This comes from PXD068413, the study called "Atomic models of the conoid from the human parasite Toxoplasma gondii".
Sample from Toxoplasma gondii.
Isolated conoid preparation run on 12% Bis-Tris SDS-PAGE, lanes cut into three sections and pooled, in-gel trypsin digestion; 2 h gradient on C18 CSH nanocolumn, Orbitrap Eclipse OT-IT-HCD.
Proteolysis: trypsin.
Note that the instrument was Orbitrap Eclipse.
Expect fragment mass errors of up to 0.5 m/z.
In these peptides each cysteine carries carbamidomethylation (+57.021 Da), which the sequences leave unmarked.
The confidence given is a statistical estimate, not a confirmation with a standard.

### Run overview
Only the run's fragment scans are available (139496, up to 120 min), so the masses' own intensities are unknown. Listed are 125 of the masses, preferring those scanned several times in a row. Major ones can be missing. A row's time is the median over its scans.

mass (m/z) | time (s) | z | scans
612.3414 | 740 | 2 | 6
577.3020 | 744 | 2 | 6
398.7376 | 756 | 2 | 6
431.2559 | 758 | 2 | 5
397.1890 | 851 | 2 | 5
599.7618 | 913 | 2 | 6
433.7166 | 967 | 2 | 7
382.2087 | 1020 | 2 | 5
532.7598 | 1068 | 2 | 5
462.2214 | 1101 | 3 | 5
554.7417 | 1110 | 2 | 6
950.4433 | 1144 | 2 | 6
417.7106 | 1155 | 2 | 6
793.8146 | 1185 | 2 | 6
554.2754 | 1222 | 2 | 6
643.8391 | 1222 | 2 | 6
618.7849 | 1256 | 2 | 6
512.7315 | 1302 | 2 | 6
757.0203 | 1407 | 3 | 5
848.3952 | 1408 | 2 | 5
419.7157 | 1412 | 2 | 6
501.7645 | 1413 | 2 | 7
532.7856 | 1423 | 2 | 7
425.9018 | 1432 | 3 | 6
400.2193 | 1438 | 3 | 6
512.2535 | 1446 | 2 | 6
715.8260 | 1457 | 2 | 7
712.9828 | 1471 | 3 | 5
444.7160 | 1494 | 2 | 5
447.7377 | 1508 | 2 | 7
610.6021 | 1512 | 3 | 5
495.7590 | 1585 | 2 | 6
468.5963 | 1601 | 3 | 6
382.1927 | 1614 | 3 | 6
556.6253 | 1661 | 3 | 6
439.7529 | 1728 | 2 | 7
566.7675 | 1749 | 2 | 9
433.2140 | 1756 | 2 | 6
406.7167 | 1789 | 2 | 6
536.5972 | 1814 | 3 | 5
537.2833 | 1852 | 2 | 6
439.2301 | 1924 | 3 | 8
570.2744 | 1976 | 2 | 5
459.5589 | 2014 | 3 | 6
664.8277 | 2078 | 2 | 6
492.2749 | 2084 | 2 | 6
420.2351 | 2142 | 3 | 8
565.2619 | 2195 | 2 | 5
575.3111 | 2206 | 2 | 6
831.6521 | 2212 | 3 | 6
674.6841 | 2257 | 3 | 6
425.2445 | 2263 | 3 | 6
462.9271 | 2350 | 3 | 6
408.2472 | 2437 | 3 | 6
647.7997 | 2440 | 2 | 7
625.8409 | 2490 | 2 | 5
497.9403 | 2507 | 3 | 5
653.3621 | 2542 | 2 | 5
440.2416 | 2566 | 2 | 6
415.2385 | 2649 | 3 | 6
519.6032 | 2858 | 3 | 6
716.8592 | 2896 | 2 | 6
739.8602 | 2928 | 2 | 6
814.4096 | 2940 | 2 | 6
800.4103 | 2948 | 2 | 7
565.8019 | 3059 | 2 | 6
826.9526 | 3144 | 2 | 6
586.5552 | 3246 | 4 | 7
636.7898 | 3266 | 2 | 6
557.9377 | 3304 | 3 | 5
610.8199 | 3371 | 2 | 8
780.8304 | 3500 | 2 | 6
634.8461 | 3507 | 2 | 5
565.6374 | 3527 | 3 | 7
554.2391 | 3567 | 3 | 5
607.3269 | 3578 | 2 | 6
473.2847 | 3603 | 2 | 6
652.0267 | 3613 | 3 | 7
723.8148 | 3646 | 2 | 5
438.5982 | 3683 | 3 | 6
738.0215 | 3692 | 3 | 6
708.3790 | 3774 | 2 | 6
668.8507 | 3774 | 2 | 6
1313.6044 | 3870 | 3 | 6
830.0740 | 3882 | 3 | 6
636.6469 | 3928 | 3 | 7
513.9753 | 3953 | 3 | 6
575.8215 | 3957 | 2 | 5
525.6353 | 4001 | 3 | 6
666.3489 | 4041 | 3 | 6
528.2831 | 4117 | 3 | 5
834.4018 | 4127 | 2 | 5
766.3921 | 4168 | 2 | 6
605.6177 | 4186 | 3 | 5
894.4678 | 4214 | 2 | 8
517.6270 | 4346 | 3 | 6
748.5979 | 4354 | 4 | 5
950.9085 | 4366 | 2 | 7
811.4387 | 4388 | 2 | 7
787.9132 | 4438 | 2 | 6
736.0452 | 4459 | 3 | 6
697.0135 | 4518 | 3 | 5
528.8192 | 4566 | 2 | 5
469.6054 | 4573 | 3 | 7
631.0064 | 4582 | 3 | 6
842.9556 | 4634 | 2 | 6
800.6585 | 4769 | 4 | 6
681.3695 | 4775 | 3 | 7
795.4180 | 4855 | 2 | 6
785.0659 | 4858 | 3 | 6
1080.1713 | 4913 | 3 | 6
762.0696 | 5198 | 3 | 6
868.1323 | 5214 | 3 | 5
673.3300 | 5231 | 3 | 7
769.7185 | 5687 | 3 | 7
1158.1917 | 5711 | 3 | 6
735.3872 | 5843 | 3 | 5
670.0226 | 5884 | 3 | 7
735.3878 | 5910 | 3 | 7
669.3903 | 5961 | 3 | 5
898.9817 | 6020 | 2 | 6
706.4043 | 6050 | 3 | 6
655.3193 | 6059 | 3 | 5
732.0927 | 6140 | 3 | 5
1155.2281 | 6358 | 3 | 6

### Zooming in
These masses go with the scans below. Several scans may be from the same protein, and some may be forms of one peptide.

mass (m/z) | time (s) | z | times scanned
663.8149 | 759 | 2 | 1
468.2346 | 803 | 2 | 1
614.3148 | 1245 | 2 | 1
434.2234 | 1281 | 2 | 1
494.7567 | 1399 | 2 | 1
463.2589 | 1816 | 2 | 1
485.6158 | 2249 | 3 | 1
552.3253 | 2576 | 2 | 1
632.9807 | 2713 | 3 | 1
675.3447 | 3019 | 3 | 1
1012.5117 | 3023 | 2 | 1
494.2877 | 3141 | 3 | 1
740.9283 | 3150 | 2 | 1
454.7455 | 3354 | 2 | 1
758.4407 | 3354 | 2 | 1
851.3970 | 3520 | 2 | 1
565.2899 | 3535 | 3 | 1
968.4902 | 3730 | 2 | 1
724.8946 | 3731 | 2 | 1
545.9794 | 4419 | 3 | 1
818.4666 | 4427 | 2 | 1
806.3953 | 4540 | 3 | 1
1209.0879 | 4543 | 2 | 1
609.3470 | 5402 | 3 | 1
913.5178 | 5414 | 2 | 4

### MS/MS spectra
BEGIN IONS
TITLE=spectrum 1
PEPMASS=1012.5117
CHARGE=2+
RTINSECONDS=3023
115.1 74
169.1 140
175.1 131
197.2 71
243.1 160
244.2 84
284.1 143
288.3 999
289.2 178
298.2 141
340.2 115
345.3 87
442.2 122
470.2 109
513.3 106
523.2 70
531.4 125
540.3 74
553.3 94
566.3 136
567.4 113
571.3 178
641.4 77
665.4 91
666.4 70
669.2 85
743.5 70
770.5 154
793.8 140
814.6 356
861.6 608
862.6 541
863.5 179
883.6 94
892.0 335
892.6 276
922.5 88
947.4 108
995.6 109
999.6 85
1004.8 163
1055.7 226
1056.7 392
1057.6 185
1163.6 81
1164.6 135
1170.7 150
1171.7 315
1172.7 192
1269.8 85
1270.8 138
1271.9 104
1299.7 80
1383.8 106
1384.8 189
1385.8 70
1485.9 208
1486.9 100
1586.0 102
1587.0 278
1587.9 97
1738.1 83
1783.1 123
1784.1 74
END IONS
Identified fragments: b2 115.1; y1 175.1; b3 243.1; y2 288.3; b4 340.2; b6-17 523.2; b6 540.3; y4 566.3; b7 641.4; y5 665.4; y14^2+ 793.8; y7 861.6; y9 1055.7; b12 1163.6; y10 1170.7; y11 1269.8; y12 1383.8; y14 1586.0
Proposed peptide: GGQPVTTNVDGHPVVYDIR (0.99)
Protein: Rhoptry neck protein RON8 (RON8, S8F1T4)

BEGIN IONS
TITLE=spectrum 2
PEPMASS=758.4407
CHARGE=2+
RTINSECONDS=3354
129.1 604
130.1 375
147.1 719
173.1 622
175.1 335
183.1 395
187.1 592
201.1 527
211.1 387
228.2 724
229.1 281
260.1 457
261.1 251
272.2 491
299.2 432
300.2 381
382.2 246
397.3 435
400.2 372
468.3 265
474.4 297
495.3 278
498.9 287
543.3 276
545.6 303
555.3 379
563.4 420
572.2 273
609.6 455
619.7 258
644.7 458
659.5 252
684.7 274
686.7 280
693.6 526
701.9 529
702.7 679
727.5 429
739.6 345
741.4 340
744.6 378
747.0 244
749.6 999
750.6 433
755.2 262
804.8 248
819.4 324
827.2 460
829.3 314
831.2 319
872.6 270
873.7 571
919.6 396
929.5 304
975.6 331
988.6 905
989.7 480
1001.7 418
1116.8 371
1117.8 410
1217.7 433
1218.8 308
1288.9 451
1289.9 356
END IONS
Identified fragments: y1-18 129.1; y1 147.1; b2-17 211.1; b2 228.2; y2 260.1; b3 299.2; b4-18 382.2; b4 400.2; y4 474.4; b11^2+ 572.2; y11^2+ 609.6; y13^2+ 701.9; prec-18^2+ 749.6; y8 873.7; y9 1001.7; y10 1116.8; y11 1217.7; y11 isotope 1218.8; y12 1288.9; y12 isotope 1289.9
Proposed peptide: INATDKNTLATLLK (0.99)
Protein: Rhoptry neck protein RON8 (RON8, S8F1T4)

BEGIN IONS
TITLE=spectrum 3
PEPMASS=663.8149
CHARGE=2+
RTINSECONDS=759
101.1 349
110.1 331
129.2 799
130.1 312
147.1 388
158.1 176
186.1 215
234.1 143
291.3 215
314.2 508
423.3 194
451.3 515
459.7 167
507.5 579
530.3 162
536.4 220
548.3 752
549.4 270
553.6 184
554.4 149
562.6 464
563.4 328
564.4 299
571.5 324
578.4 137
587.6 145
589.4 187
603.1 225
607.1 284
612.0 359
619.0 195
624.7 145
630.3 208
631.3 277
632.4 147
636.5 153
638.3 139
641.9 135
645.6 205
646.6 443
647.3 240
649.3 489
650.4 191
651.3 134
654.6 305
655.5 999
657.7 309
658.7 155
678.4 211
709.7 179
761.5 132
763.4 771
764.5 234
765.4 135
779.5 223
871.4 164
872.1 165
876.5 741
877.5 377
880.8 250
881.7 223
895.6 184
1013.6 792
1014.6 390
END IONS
Identified fragments: H immonium 110.1; y1-18 129.2; y1 147.1; a2 158.1; b2 186.1; y2 234.1; y3 291.3; b3 314.2; a4 423.3; y4 or b4 451.3; y9^2+ 507.5; y5-18 530.3; a5 536.4; y5 548.3; y5 isotope 549.4; y10^2+ 571.5; y11^2+ 607.1; y6-18 631.3; y6-18 isotope 632.4; y6 649.3; y6 isotope 650.4; prec-18^2+ 654.6; b6 678.4; b7-18 761.5; y7 763.4; y7 isotope 764.5; b7 779.5; y8 876.5; y8 isotope 877.5; y9 1013.6; y9 isotope 1014.6
Proposed peptide: NAQHLNTPCGSK (0.99)
Protein: Rhoptry neck protein RON8 (RON8, S8F1T4)

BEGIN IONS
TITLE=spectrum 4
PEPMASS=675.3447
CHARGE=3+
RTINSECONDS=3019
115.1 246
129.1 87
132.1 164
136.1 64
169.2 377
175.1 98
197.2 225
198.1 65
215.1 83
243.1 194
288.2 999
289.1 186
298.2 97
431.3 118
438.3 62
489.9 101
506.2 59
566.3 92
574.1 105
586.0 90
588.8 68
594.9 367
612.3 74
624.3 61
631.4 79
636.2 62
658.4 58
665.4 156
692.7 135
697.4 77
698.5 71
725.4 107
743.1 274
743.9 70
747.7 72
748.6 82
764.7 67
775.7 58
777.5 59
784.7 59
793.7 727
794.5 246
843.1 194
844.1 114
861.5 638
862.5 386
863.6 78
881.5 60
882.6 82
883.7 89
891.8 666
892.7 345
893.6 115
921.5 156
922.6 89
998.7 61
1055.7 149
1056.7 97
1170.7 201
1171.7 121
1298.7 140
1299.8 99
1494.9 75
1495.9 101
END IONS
Same neutral mass as scan 1, at another charge and at about the same time. Recurring here: scan 1's y1, y2, y4, y5, y7, y9, y10 and y14^2+.
Identified fragments: b2 115.1; Y immonium 136.1; y1 175.1; a3 215.1; b3 243.1; y2 288.2; y7^2+ 431.3; y4 566.3; y10^2+ 586.0; y16^3+ 594.9; b7-17 624.3; y5 665.4; y12^2+ 692.7; y13^2+ 743.1; y14^2+ 793.7; y15^2+ 843.1; y7 861.5; y7 isotope 862.5; y16-18^2+ 882.6; y16^2+ 891.8; y8 998.7; y9 1055.7; y9 isotope 1056.7; y10 1170.7; y10 isotope 1171.7
Proposed peptide: GGQPVTTNVDGHPVVYDIR (0.99)
Protein: Rhoptry neck protein RON8 (RON8, S8F1T4)

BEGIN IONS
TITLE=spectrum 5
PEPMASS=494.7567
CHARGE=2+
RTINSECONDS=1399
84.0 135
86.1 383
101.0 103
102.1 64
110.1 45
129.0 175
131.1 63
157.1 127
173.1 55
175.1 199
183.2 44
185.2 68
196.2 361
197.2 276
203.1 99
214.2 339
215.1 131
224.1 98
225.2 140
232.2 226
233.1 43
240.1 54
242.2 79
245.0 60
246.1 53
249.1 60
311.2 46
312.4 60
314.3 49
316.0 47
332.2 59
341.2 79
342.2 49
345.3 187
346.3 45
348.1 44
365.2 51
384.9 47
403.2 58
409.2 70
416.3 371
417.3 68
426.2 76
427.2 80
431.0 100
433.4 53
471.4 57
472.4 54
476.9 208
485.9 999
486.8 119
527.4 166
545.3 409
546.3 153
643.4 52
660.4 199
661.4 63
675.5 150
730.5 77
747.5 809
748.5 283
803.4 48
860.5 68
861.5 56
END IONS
Identified fragments: L/I immonium 86.1; a1 101.0; y1-18 157.1; y1 175.1; a2 214.2; b2-18 224.1; b2-17 225.2; y2 232.2; b2 242.2; b3-18 311.2; y3 345.3; y4 416.3; y4 isotope 417.3; b4-18 426.2; b4-17 427.2; y8^2+ 431.0; prec-18^2+ 485.9; y5-18 527.4; y5 545.3; y5 isotope 546.3; y6-17 643.4; y6 660.4; y6 isotope 661.4; y7-17 730.5; y7 747.5; y7 isotope 748.5; y8 860.5
Proposed peptide: QLSDEALGR (0.99)
Protein: Rhoptry neck protein RON8 (RON8, S8F1T4)

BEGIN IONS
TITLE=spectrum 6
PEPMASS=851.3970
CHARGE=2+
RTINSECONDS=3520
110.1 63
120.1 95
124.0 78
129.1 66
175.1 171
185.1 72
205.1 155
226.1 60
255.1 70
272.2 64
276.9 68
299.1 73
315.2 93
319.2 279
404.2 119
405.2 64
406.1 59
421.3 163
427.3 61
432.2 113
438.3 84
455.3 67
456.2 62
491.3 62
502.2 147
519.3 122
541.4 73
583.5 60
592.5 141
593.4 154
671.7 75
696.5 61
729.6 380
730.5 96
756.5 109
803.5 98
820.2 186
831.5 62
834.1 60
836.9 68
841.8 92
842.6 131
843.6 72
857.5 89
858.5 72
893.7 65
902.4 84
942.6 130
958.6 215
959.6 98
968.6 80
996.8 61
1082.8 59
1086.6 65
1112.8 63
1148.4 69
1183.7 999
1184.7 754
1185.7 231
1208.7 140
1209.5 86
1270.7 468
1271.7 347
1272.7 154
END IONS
Identified fragments: F immonium 120.1; y1 175.1; b2 205.1; b3 319.2; a4 404.2; y3 421.3; b4 432.2; a5 491.3; b5-17 502.2; b5 519.3; y10^2+ 592.5; y5 593.4; y6 756.5; prec-18^2+ 842.6; y7 857.5; y8 958.6; y8 isotope 959.6; y9 1086.6; y10 1183.7; y10 isotope 1184.7; y11 1270.7; y11 isotope 1271.7
Proposed peptide: GM[+15.9949]NLSPQTTYGDFVR (0.99)
Protein: Rhoptry neck protein RON8 (RON8, S8F1T4)

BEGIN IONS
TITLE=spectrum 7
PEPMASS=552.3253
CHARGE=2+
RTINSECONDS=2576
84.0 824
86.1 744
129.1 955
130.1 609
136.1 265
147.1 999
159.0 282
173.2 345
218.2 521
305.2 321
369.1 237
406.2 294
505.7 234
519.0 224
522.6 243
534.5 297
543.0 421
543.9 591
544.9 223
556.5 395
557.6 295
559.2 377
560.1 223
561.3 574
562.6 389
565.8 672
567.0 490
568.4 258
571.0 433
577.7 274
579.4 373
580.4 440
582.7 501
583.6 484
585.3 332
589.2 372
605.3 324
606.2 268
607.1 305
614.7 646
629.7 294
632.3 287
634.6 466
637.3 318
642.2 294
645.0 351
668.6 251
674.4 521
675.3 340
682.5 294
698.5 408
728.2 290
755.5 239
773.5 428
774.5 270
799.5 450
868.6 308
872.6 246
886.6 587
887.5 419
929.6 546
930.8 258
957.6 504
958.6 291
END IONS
Identified fragments: L/I immonium 86.1; y1-18 129.1; y1 147.1; a2 173.2; y2 218.2; y3 305.2; y4 406.2; b5-17 568.4; b5 585.3; y6 632.3; b6 698.5; b7 799.5; b8 886.6; b8 isotope 887.5; b9 957.6; b9 isotope 958.6
Proposed peptide: SIRDLLTSAK (0.99)
Protein: Rhoptry neck protein RON8 (RON8, S8F1T4)

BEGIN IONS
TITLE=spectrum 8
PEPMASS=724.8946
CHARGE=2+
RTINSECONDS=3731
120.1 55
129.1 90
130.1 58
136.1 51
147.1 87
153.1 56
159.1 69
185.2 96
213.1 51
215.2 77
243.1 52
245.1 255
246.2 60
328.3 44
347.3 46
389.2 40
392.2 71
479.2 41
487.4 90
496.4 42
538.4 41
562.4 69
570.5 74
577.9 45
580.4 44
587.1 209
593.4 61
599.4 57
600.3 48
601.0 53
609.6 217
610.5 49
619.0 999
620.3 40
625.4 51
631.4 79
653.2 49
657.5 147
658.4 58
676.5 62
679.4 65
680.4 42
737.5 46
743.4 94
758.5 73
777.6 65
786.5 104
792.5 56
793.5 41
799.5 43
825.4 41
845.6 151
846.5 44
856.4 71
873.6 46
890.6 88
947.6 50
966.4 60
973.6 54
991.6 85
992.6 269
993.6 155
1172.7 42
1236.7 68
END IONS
Identified fragments: F immonium 120.1; y1-18 129.1; y1 147.1; a2 185.2; b2 213.1; y2 246.2; y3 347.3; y10^2+ 570.5; y11^2+ 619.0; y6 657.5; y6 isotope 658.4; y7 758.5; b7 792.5; y8 845.6; y8 isotope 846.5; y9 992.6; y9 isotope 993.6; y11 1236.7
Proposed peptide: IVPM[+15.9949]FSTPNVTVK (0.99)
Protein: Rhoptry neck protein RON8 (RON8, S8F1T4)

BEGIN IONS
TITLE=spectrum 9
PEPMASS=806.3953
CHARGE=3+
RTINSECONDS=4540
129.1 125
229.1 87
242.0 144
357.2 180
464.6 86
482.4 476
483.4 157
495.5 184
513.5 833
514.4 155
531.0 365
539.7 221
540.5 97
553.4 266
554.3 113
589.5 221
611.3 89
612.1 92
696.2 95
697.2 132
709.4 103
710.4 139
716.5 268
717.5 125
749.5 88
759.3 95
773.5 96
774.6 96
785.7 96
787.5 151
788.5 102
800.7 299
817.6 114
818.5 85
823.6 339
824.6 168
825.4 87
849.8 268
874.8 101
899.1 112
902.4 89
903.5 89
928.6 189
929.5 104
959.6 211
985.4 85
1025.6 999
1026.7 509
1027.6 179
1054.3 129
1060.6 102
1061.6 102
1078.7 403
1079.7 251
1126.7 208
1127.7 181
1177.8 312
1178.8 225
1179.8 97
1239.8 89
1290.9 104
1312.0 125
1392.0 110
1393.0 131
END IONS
Identified fragments: b2 129.1; y4^2+ 242.0; b4 357.2; y4 482.4; y4 isotope 483.4; y10^2+ 531.0; y5 553.4; y5 isotope 554.3; y6 716.5; y6 isotope 717.5; b15-18^2+ 749.5; y7 787.5; prec-18^3+ 800.7; y15^2+ 817.6; y16^2+ 874.8; y8 902.4; y9 959.6; y10 1060.6
Proposed peptide: AGIDIVTNPEAM[+15.9949]ETGDAYAPPIR (0.99)
Protein: Rhoptry neck protein RON8 (RON8, S8F1T4)

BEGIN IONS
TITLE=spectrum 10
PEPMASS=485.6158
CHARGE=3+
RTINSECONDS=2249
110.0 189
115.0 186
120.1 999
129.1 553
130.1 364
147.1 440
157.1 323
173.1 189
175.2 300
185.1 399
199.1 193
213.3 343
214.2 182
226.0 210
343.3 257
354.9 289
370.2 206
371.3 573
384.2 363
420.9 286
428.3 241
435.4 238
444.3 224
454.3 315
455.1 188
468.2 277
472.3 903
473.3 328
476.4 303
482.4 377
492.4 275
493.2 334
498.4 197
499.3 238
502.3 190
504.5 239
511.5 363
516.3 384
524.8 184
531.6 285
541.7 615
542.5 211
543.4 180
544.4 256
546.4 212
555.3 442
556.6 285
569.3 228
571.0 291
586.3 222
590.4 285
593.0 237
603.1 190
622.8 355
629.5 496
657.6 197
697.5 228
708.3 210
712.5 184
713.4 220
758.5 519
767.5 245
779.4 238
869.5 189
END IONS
Identified fragments: a1 or y1-18 129.1; y1 147.1; a3 343.3; b3 371.3; b4-18 454.3; b4 472.3; b4 isotope 473.3; y8^2+ 492.4; y4-17 499.3; y4 516.3; b5 569.3; y5 629.5; b6 697.5; y6 758.5; y7-17 869.5
Proposed peptide: RTLTPQELQQLK (0.99)
Protein: Rhoptry neck protein RON8 (RON8, S8F1T4)

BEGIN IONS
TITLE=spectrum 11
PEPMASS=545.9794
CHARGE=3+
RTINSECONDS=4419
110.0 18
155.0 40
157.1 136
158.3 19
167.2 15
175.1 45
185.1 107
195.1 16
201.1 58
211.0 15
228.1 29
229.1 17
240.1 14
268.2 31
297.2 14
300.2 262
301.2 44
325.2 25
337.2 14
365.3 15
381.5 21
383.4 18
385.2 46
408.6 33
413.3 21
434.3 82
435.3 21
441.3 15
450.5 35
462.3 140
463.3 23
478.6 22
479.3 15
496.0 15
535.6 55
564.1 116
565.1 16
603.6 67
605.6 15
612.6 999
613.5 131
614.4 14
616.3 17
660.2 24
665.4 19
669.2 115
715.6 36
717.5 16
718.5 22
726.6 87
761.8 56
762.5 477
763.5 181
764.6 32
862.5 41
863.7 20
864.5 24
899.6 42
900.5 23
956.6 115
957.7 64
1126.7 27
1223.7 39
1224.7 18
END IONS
Identified fragments: a2 or y1-18 157.1; y1 175.1; b2 185.1; b3 300.2; b4 413.3; y3-17 434.3; y3-17 isotope 435.3; y7^2+ 450.5; y9^2+ 535.6; y10^2+ 564.1; y11^2+ 612.6; y12^2+ 669.2; y13^2+ 726.6; y6 762.5; y6 isotope 763.5; y7 899.6; y7 isotope 900.5; y8 956.6; y8 isotope 957.7; y10 1126.7; y11 1223.7; y11 isotope 1224.7
Proposed peptide: LADLPGLGHPTLYIR (0.99)
Protein: Rhoptry neck protein RON8 (RON8, S8F1T4)

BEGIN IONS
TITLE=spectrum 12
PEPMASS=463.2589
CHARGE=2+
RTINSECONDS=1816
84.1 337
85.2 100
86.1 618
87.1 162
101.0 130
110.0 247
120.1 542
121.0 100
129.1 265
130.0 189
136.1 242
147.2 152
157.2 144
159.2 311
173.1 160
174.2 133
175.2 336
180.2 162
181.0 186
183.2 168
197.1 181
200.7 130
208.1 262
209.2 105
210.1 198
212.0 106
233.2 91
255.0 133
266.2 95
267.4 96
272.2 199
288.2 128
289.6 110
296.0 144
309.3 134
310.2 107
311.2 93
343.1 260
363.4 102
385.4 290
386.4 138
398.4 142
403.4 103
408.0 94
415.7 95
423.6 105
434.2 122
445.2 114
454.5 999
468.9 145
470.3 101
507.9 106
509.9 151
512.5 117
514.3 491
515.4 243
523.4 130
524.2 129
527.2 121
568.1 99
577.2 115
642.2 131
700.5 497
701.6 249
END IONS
Identified fragments: L/I immonium 86.1; a1 101.0; y1-18 157.2; y1 175.2; b2-18 208.1; y2 272.2; y3 385.4; prec-18^2+ 454.5; y4 514.3; b5-18 523.4; y6 700.5; y6 isotope 701.6
Proposed peptide: QPSVELPR (0.99)
Protein: Rhoptry neck protein RON8 (RON8, S8F1T4)

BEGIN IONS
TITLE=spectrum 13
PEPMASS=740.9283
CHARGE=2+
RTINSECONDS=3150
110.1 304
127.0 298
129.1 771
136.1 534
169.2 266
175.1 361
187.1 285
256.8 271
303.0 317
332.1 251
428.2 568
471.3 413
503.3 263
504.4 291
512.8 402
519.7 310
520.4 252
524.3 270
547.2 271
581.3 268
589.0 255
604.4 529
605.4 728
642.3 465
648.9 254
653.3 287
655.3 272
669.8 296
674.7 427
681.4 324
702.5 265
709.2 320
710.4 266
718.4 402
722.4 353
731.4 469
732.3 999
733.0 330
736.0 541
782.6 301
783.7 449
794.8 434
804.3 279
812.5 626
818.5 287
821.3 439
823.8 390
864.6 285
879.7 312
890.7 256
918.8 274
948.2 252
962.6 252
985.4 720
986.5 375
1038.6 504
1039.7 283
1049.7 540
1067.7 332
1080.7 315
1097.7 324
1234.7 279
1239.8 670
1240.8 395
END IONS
Identified fragments: y1 175.1; y4 428.2; y9^2+ 471.3; y5-17 524.3; y6 642.3; prec-18^2+ 732.3; y8 812.5; y10 1038.6; y10 isotope 1039.7; y12 1239.8; y12 isotope 1240.8
Proposed peptide: KINSPEGLTIPGVR (0.99)
Protein: Rhoptry neck protein RON8 (RON8, S8F1T4)

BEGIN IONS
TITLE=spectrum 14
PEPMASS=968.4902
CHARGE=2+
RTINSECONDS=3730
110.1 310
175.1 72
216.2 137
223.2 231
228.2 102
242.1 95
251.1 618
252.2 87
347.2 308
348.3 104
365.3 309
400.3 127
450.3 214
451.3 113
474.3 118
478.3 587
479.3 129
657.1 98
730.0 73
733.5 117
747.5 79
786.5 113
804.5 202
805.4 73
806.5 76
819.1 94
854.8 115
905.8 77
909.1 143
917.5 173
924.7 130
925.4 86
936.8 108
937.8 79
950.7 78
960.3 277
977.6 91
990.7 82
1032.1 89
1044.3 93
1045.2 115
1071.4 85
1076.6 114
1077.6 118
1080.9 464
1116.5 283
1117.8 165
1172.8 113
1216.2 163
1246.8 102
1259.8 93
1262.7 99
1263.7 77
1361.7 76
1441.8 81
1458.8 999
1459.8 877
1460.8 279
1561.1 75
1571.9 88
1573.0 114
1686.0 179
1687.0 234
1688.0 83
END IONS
Identified fragments: y1 175.1; a2 223.2; b2 251.1; b3-18 347.2; b3 365.3; a4 450.3; b4 478.3; b4 isotope 479.3; y13^2+ 730.0; y6 747.5; y14^2+ 786.5; y8 977.6; y9 1076.6; b12-17 1259.8; y11 1262.7; y11 isotope 1263.7; y12 1361.7; y13-17 1441.8; y13 1458.8; y13 isotope 1459.8; y14 1571.9; y15 1686.0
Proposed peptide: HLNIPVADVTESEELNR (0.99)
Protein: Rhoptry neck protein RON8 (RON8, S8F1T4)

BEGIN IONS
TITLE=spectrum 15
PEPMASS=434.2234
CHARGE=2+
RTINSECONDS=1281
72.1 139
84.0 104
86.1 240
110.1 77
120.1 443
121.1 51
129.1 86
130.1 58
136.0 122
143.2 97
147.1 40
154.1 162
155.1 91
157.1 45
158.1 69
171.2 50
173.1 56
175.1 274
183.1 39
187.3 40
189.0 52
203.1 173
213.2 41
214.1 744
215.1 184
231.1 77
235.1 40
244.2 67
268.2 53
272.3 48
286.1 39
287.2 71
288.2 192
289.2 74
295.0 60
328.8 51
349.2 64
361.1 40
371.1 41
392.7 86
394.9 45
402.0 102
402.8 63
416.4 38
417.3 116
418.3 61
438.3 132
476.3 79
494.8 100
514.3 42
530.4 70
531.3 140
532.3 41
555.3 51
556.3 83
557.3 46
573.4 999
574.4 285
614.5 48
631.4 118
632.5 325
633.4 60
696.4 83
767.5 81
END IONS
Identified fragments: L/I immonium 86.1; y1-18 157.1; y1-17 158.1; y1 175.1; y2 288.2; b2 295.0; y4 476.3; y5-18 555.3; y5-17 556.3; y5 573.4; y5 isotope 574.4
Proposed peptide: FM[+15.9949]PSTLR (0.99)
Protein: Rhoptry neck protein RON8 (RON8, S8F1T4)

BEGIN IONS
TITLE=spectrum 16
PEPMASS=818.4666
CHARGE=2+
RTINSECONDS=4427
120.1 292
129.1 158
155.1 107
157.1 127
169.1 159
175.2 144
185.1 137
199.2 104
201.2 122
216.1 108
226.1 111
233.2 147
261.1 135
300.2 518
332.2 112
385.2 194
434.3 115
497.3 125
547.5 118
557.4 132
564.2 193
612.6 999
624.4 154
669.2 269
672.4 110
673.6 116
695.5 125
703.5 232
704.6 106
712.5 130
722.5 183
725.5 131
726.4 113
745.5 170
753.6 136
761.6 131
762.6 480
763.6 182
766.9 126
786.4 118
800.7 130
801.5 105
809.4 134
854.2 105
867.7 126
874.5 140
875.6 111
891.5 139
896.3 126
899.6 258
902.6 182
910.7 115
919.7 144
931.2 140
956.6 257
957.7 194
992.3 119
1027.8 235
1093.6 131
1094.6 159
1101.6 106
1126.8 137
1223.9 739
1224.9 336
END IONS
The same neutral mass as scan 11, in a different charge state and at about the same time. The peaks in common include that scan's y1, y6, y7, y8, y10, y11, y11^2+ and y12^2+.
Identified fragments: a2 or y1-18 157.1; y1 175.2; b2 185.1; b3 300.2; a4 385.2; y3-17 434.3; y4 or y10^2+ 564.2; y11^2+ 612.6; y12^2+ 669.2; y6-17 745.5; y6 762.6; y6 isotope 763.6; prec-18^2+ 809.4; b9 874.5; y7 899.6; y8 956.6; y8 isotope 957.7; y10 1126.8; y11 1223.9; y11 isotope 1224.9
Proposed peptide: LADLPGLGHPTLYIR (0.99)
Protein: Rhoptry neck protein RON8 (RON8, S8F1T4)

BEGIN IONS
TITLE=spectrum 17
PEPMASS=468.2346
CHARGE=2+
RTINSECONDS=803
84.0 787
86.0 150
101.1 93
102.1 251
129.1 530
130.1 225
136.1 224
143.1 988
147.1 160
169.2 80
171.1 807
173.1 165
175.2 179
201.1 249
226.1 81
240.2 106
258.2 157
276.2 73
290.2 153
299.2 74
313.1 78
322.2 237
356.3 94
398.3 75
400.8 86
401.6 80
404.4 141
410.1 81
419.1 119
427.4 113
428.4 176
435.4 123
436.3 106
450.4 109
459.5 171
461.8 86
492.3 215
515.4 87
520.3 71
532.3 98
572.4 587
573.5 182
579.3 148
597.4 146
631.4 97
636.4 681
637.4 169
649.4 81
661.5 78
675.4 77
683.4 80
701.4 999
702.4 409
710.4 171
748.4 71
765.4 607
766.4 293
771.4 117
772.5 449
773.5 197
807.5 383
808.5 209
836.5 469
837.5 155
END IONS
Identified fragments: L/I immonium 86.0; a2 143.1; b2 171.1; y1 175.2; y5^2+ 290.2; y2 322.2; y3 435.4; prec-18^2+ 459.5; y4 492.3; y5 579.3; y6 636.4; y6 isotope 637.4; y7-17 748.4; y7 765.4; y7 isotope 766.4; y8 836.5; y8 isotope 837.5
Proposed peptide: VAEGSGIM[+15.9949]R (0.99)
Protein: Rhoptry neck protein RON8 (RON8, S8F1T4)

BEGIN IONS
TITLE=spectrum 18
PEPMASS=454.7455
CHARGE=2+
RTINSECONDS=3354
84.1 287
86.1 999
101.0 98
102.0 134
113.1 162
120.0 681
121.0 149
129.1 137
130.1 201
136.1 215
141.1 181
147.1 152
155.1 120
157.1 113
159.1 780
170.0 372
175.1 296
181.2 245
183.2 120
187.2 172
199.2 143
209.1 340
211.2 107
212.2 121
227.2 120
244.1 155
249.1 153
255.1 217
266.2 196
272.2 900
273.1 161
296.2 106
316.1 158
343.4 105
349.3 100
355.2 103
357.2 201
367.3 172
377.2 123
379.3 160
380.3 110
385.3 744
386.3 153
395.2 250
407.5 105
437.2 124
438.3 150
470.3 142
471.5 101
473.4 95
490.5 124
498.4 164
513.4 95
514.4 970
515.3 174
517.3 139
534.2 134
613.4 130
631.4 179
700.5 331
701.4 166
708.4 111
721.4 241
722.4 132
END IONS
Compared with scan 12, this peptide measures about 17.03 Da lighter. Shared peaks include scan 12's y1, y2, y3, y4 and y6.
Identified fragments: a1 84.1; L/I immonium 86.1; y1-18 157.1; y1 175.1; a2 181.2; b2 209.1; y2-17 255.1; y2 272.2; b3 296.2; b4-18 377.2; y3 385.3; y3 isotope 386.3; b4 395.2; y4 514.4; y4 isotope 515.3; y5 613.4; y6 700.5; y6 isotope 701.4
Proposed peptide: [-17.0265]-QPSVELPR (0.99)
Protein: Rhoptry neck protein RON8 (RON8, S8F1T4)

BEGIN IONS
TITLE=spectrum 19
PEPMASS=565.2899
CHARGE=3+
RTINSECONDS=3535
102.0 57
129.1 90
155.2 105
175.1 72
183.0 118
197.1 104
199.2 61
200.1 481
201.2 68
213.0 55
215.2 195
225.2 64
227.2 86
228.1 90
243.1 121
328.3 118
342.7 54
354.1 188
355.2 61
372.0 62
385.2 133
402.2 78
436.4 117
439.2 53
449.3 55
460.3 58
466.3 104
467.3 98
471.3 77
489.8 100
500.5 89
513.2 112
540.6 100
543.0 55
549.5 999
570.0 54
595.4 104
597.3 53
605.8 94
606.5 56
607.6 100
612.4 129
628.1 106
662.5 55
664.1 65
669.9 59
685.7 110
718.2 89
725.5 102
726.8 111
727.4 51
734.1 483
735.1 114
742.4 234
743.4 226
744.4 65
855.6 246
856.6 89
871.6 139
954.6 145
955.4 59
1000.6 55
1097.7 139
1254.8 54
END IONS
Identified fragments: y1-18 129.1; a2 200.1; b2 228.1; y5^2+ 372.0; y3-17 449.3; y3 466.3; y12^3+ 489.8; y4 595.4; b11-18^2+ 605.8; b6 612.4; y10^2+ 628.1; y11^2+ 685.7; y12^2+ 734.1; y5 742.4; y6 855.6; y6 isotope 856.6; y7 954.6; y7 isotope 955.4; y10 1254.8
Proposed peptide: NLPDDGQVIFEYRK (0.99)
Protein: Rhoptry neck protein RON8 (RON8, S8F1T4)

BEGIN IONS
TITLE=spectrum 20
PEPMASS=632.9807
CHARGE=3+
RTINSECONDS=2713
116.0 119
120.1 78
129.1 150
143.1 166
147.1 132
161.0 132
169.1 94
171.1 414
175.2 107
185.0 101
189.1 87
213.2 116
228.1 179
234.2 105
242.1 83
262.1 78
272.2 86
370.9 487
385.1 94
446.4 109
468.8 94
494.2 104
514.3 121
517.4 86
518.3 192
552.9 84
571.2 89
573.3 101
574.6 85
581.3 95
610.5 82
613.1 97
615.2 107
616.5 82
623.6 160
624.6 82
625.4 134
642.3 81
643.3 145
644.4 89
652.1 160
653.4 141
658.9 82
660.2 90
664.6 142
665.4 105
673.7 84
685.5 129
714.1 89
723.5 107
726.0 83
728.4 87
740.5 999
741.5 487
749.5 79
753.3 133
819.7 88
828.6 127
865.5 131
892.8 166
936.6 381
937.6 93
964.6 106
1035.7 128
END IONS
Identified fragments: F immonium 120.1; y1-18 129.1; a2 143.1; y1 147.1; b2 171.1; y2 234.2; b3 242.1; y4 494.2; y5 581.3; b7 642.3; b12^2+ 658.9; y11^2+ 685.5; y6 728.4; y12-18^2+ 740.5; y12^2+ 749.5; y14^2+ 828.6; y7 865.5; y16^2+ 892.8; y8 964.6
Proposed peptide: LGASAQNYQVHM[+15.9949]SLFSK (0.99)
Protein: Rhoptry neck protein RON8 (RON8, S8F1T4)

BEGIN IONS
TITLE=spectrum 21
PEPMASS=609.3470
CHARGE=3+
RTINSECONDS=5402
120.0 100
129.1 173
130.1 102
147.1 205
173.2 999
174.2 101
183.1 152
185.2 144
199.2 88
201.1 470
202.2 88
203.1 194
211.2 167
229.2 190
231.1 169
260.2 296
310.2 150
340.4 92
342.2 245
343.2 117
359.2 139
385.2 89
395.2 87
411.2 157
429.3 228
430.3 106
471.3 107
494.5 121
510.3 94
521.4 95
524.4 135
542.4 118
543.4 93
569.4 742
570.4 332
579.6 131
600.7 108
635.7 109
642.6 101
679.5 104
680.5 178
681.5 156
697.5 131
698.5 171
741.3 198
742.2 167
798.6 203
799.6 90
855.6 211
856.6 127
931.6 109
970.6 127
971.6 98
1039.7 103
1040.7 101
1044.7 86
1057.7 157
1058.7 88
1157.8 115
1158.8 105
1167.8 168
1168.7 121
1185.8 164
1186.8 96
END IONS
Identified fragments: y1 147.1; a2 173.2; b2-18 183.1; b2 201.1; y2 260.2; y3-17 342.2; y3 359.2; b4-18 411.2; b4 429.3; b5-18 524.4; b5 542.4; y5 569.4; y5 isotope 570.4; y6-18 679.5; b7-18 or y6-17 680.5; y6 697.5; b7 698.5; y7 798.6; y7 isotope 799.6; y8 855.6; y8 isotope 856.6; y9 970.6; y10 1057.7; y10 isotope 1058.7; y12 1185.8; y12 isotope 1186.8
Proposed peptide: SIIDLVGASDGTQPLVLK (0.99)
Protein: Rhoptry neck protein RON8 (RON8, S8F1T4)

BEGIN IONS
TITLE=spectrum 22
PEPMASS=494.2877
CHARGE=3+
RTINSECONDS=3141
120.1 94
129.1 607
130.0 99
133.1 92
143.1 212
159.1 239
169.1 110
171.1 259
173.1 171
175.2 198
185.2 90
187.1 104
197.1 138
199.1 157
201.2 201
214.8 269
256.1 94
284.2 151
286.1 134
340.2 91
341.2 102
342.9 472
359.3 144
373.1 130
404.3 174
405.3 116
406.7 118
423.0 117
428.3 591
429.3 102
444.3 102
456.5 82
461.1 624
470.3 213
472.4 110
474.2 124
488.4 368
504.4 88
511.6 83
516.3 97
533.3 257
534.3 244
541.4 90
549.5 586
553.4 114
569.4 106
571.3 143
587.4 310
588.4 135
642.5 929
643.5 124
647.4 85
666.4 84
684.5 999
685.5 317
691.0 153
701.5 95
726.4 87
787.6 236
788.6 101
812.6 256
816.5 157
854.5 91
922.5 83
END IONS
Same neutral mass as scan 13, at another charge and at about the same time. Recurring here: that scan's y1, y4, y6 and y8.
Identified fragments: y1 175.2; y4 428.3; y4 isotope 429.3; prec-18^3+ 488.4; y5 541.4; y6 642.5; y6 isotope 643.5; b7 726.4; y8 812.6
Proposed peptide: KINSPEGLTIPGVR (0.90)
Protein: Rhoptry neck protein RON8 (RON8, S8F1T4)

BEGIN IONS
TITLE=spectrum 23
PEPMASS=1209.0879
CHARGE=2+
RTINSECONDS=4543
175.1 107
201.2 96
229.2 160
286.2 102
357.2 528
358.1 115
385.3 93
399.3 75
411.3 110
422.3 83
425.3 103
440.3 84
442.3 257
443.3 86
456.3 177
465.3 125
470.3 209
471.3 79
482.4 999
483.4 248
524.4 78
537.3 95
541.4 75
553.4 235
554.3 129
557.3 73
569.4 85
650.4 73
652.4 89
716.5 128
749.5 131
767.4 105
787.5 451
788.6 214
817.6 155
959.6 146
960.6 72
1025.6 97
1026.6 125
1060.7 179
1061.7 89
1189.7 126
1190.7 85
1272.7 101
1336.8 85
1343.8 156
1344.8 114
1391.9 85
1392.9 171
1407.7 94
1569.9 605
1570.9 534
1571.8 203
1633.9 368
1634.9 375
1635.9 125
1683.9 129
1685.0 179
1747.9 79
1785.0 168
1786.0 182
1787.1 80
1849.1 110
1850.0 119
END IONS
Same neutral mass as scan 9, in a different charge state and at about the same time. The peaks in common include that scan's b4, y4, y5, y6, y7, y9, y10 and y15^2+.
Identified fragments: y1 175.1; b4 357.2; b4 isotope 358.1; y3 385.3; a5 442.3; y4-17 465.3; b5 470.3; b5 isotope 471.3; y4 482.4; y4 isotope 483.4; a6 541.4; y5 553.4; b6 569.4; b7-18 652.4; y6 716.5; b8-17 767.4; y7 787.5; y7 isotope 788.6; y15^2+ 817.6; y9 959.6; y9 isotope 960.6; y10 1060.7; y10 isotope 1061.7; y11 1189.7; y11 isotope 1190.7; y12 1336.8; y13 1407.7; y15 1633.9; y15 isotope 1634.9; y16 1747.9
Proposed peptide: AGIDIVTNPEAM[+15.9949]ETGDAYAPPIR (0.99)
Protein: Rhoptry neck protein RON8 (RON8, S8F1T4)

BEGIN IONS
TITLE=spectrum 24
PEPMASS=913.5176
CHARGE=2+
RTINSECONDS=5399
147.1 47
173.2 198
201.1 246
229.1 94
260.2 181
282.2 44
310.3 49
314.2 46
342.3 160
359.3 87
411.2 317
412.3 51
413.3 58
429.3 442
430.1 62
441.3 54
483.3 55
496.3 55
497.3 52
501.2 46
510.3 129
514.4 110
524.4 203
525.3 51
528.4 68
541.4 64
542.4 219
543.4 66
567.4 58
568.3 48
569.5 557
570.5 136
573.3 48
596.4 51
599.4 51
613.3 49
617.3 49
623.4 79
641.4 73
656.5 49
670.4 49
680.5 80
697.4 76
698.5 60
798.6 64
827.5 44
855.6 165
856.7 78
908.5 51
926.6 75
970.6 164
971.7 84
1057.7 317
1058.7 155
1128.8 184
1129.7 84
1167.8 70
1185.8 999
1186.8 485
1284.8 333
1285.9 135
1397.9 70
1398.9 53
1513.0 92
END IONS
The same neutral mass as scan 21, in a different charge state and at about the same time. The peaks in common include scan 21's y3, y5, y6, y7, y8, y9, y10 and y12.
Identified fragments: y1 147.1; a2 173.2; b2 201.1; y2 260.2; b3 314.2; y3-17 342.3; y3 359.3; b4-18 411.2; b4 429.3; b4 isotope 430.1; a5 514.4; b5-18 524.4; b5-18 isotope 525.3; b5 542.4; b5 isotope 543.4; y5 569.5; y5 isotope 570.5; b6-18 623.4; b6 641.4; b7-18 or y6-17 680.5; y6 697.4; b7 698.5; y7 798.6; y8 855.6; y9 970.6; y10 1057.7; y10 isotope 1058.7; y11 1128.8; y12-18 1167.8; y12 1185.8; y12 isotope 1186.8; y13 1284.8; y13 isotope 1285.9; y14 1397.9; y14 isotope 1398.9; y15 1513.0
Proposed peptide: SIIDLVGASDGTQPLVLK (0.99)
Protein: Rhoptry neck protein RON8 (RON8, S8F1T4)

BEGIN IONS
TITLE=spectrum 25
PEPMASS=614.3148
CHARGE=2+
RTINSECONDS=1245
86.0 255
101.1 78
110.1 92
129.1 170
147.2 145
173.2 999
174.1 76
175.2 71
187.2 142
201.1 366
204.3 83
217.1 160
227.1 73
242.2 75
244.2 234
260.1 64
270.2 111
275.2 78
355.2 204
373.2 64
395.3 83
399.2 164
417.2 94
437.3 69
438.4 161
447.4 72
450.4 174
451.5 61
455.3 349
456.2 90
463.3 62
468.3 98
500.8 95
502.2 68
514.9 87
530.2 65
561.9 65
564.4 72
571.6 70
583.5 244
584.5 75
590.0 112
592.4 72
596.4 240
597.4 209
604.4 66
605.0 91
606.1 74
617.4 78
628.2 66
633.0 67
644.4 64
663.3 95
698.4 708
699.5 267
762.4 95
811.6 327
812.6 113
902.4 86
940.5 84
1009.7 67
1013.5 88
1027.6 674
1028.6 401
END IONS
Identified fragments: L/I immonium 86.0; y1-18 129.1; y1 147.2; a2 173.2; b2 201.1; y2-17 227.1; y2 244.2; a3 260.1; b3-18 270.2; b4-18 399.2; b4 417.2; y4-18 437.3; y4-17 438.4; y4 455.3; y4 isotope 456.2; y6 583.5; y6 isotope 584.5; a6 617.4; y7 698.4; y7 isotope 699.5; y8 811.6; y8 isotope 812.6; y9 940.5; y10-18 1009.7; y10 1027.6; y10 isotope 1028.6
Proposed peptide: TVSEIN[+0.9840]GAPNPK (0.98)
Protein: Rhoptry neck protein RON8 (RON8, S8F1T4)

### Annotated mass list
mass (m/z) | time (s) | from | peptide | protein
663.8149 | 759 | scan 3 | NAQHLNTPCGSK | RON8
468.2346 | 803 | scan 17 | VAEGSGIM[+15.9949]R | RON8
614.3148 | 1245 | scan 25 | TVSEIN[+0.9840]GAPNPK | RON8
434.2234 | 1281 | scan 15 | FM[+15.9949]PSTLR | RON8
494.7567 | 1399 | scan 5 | QLSDEALGR | RON8
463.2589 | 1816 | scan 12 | QPSVELPR | RON8
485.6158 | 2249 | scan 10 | RTLTPQELQQLK | RON8
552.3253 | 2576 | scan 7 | SIRDLLTSAK | RON8
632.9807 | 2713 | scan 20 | LGASAQNYQVHM[+15.9949]SLFSK | RON8
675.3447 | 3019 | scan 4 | GGQPVTTNVDGHPVVYDIR | RON8
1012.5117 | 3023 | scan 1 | GGQPVTTNVDGHPVVYDIR | RON8
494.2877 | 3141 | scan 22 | KINSPEGLTIPGVR | RON8
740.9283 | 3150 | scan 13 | KINSPEGLTIPGVR | RON8
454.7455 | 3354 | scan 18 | [-17.0265]-QPSVELPR | RON8
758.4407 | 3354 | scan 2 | INATDKNTLATLLK | RON8
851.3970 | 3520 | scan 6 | GM[+15.9949]NLSPQTTYGDFVR | RON8
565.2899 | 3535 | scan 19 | NLPDDGQVIFEYRK | RON8
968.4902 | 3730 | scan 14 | HLNIPVADVTESEELNR | RON8
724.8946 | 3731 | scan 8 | IVPM[+15.9949]FSTPNVTVK | RON8
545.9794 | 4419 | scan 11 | LADLPGLGHPTLYIR | RON8
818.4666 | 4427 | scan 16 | LADLPGLGHPTLYIR | RON8
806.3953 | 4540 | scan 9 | AGIDIVTNPEAM[+15.9949]ETGDAYAPPIR | RON8
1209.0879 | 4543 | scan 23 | AGIDIVTNPEAM[+15.9949]ETGDAYAPPIR | RON8
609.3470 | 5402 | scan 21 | SIIDLVGASDGTQPLVLK | RON8
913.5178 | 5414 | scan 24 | SIIDLVGASDGTQPLVLK | RON8

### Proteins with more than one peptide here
- Scans 1, 2, 3, 4, 5, 6, 7, 8, 9, 10, 11, 12, 13, 14, 15, 16, 17, 18, 19, 20, 21, 22, 23, 24 and 25: 19 peptides of Rhoptry neck protein RON8 (RON8, S8F1T4). These scans cover residues 1053-1062, 1075-1091, 1244-1252, 1386-1394, 1519-1532, 1535-1546, 1631-1659, 1680-1694, 1706-1724, 1799-1821, 2004-2016, 2121-2135, 2140-2153, 2489-2495, 2501-2508, 2592-2605, 2610-2627 and 2738-2749 of its 2980 residues.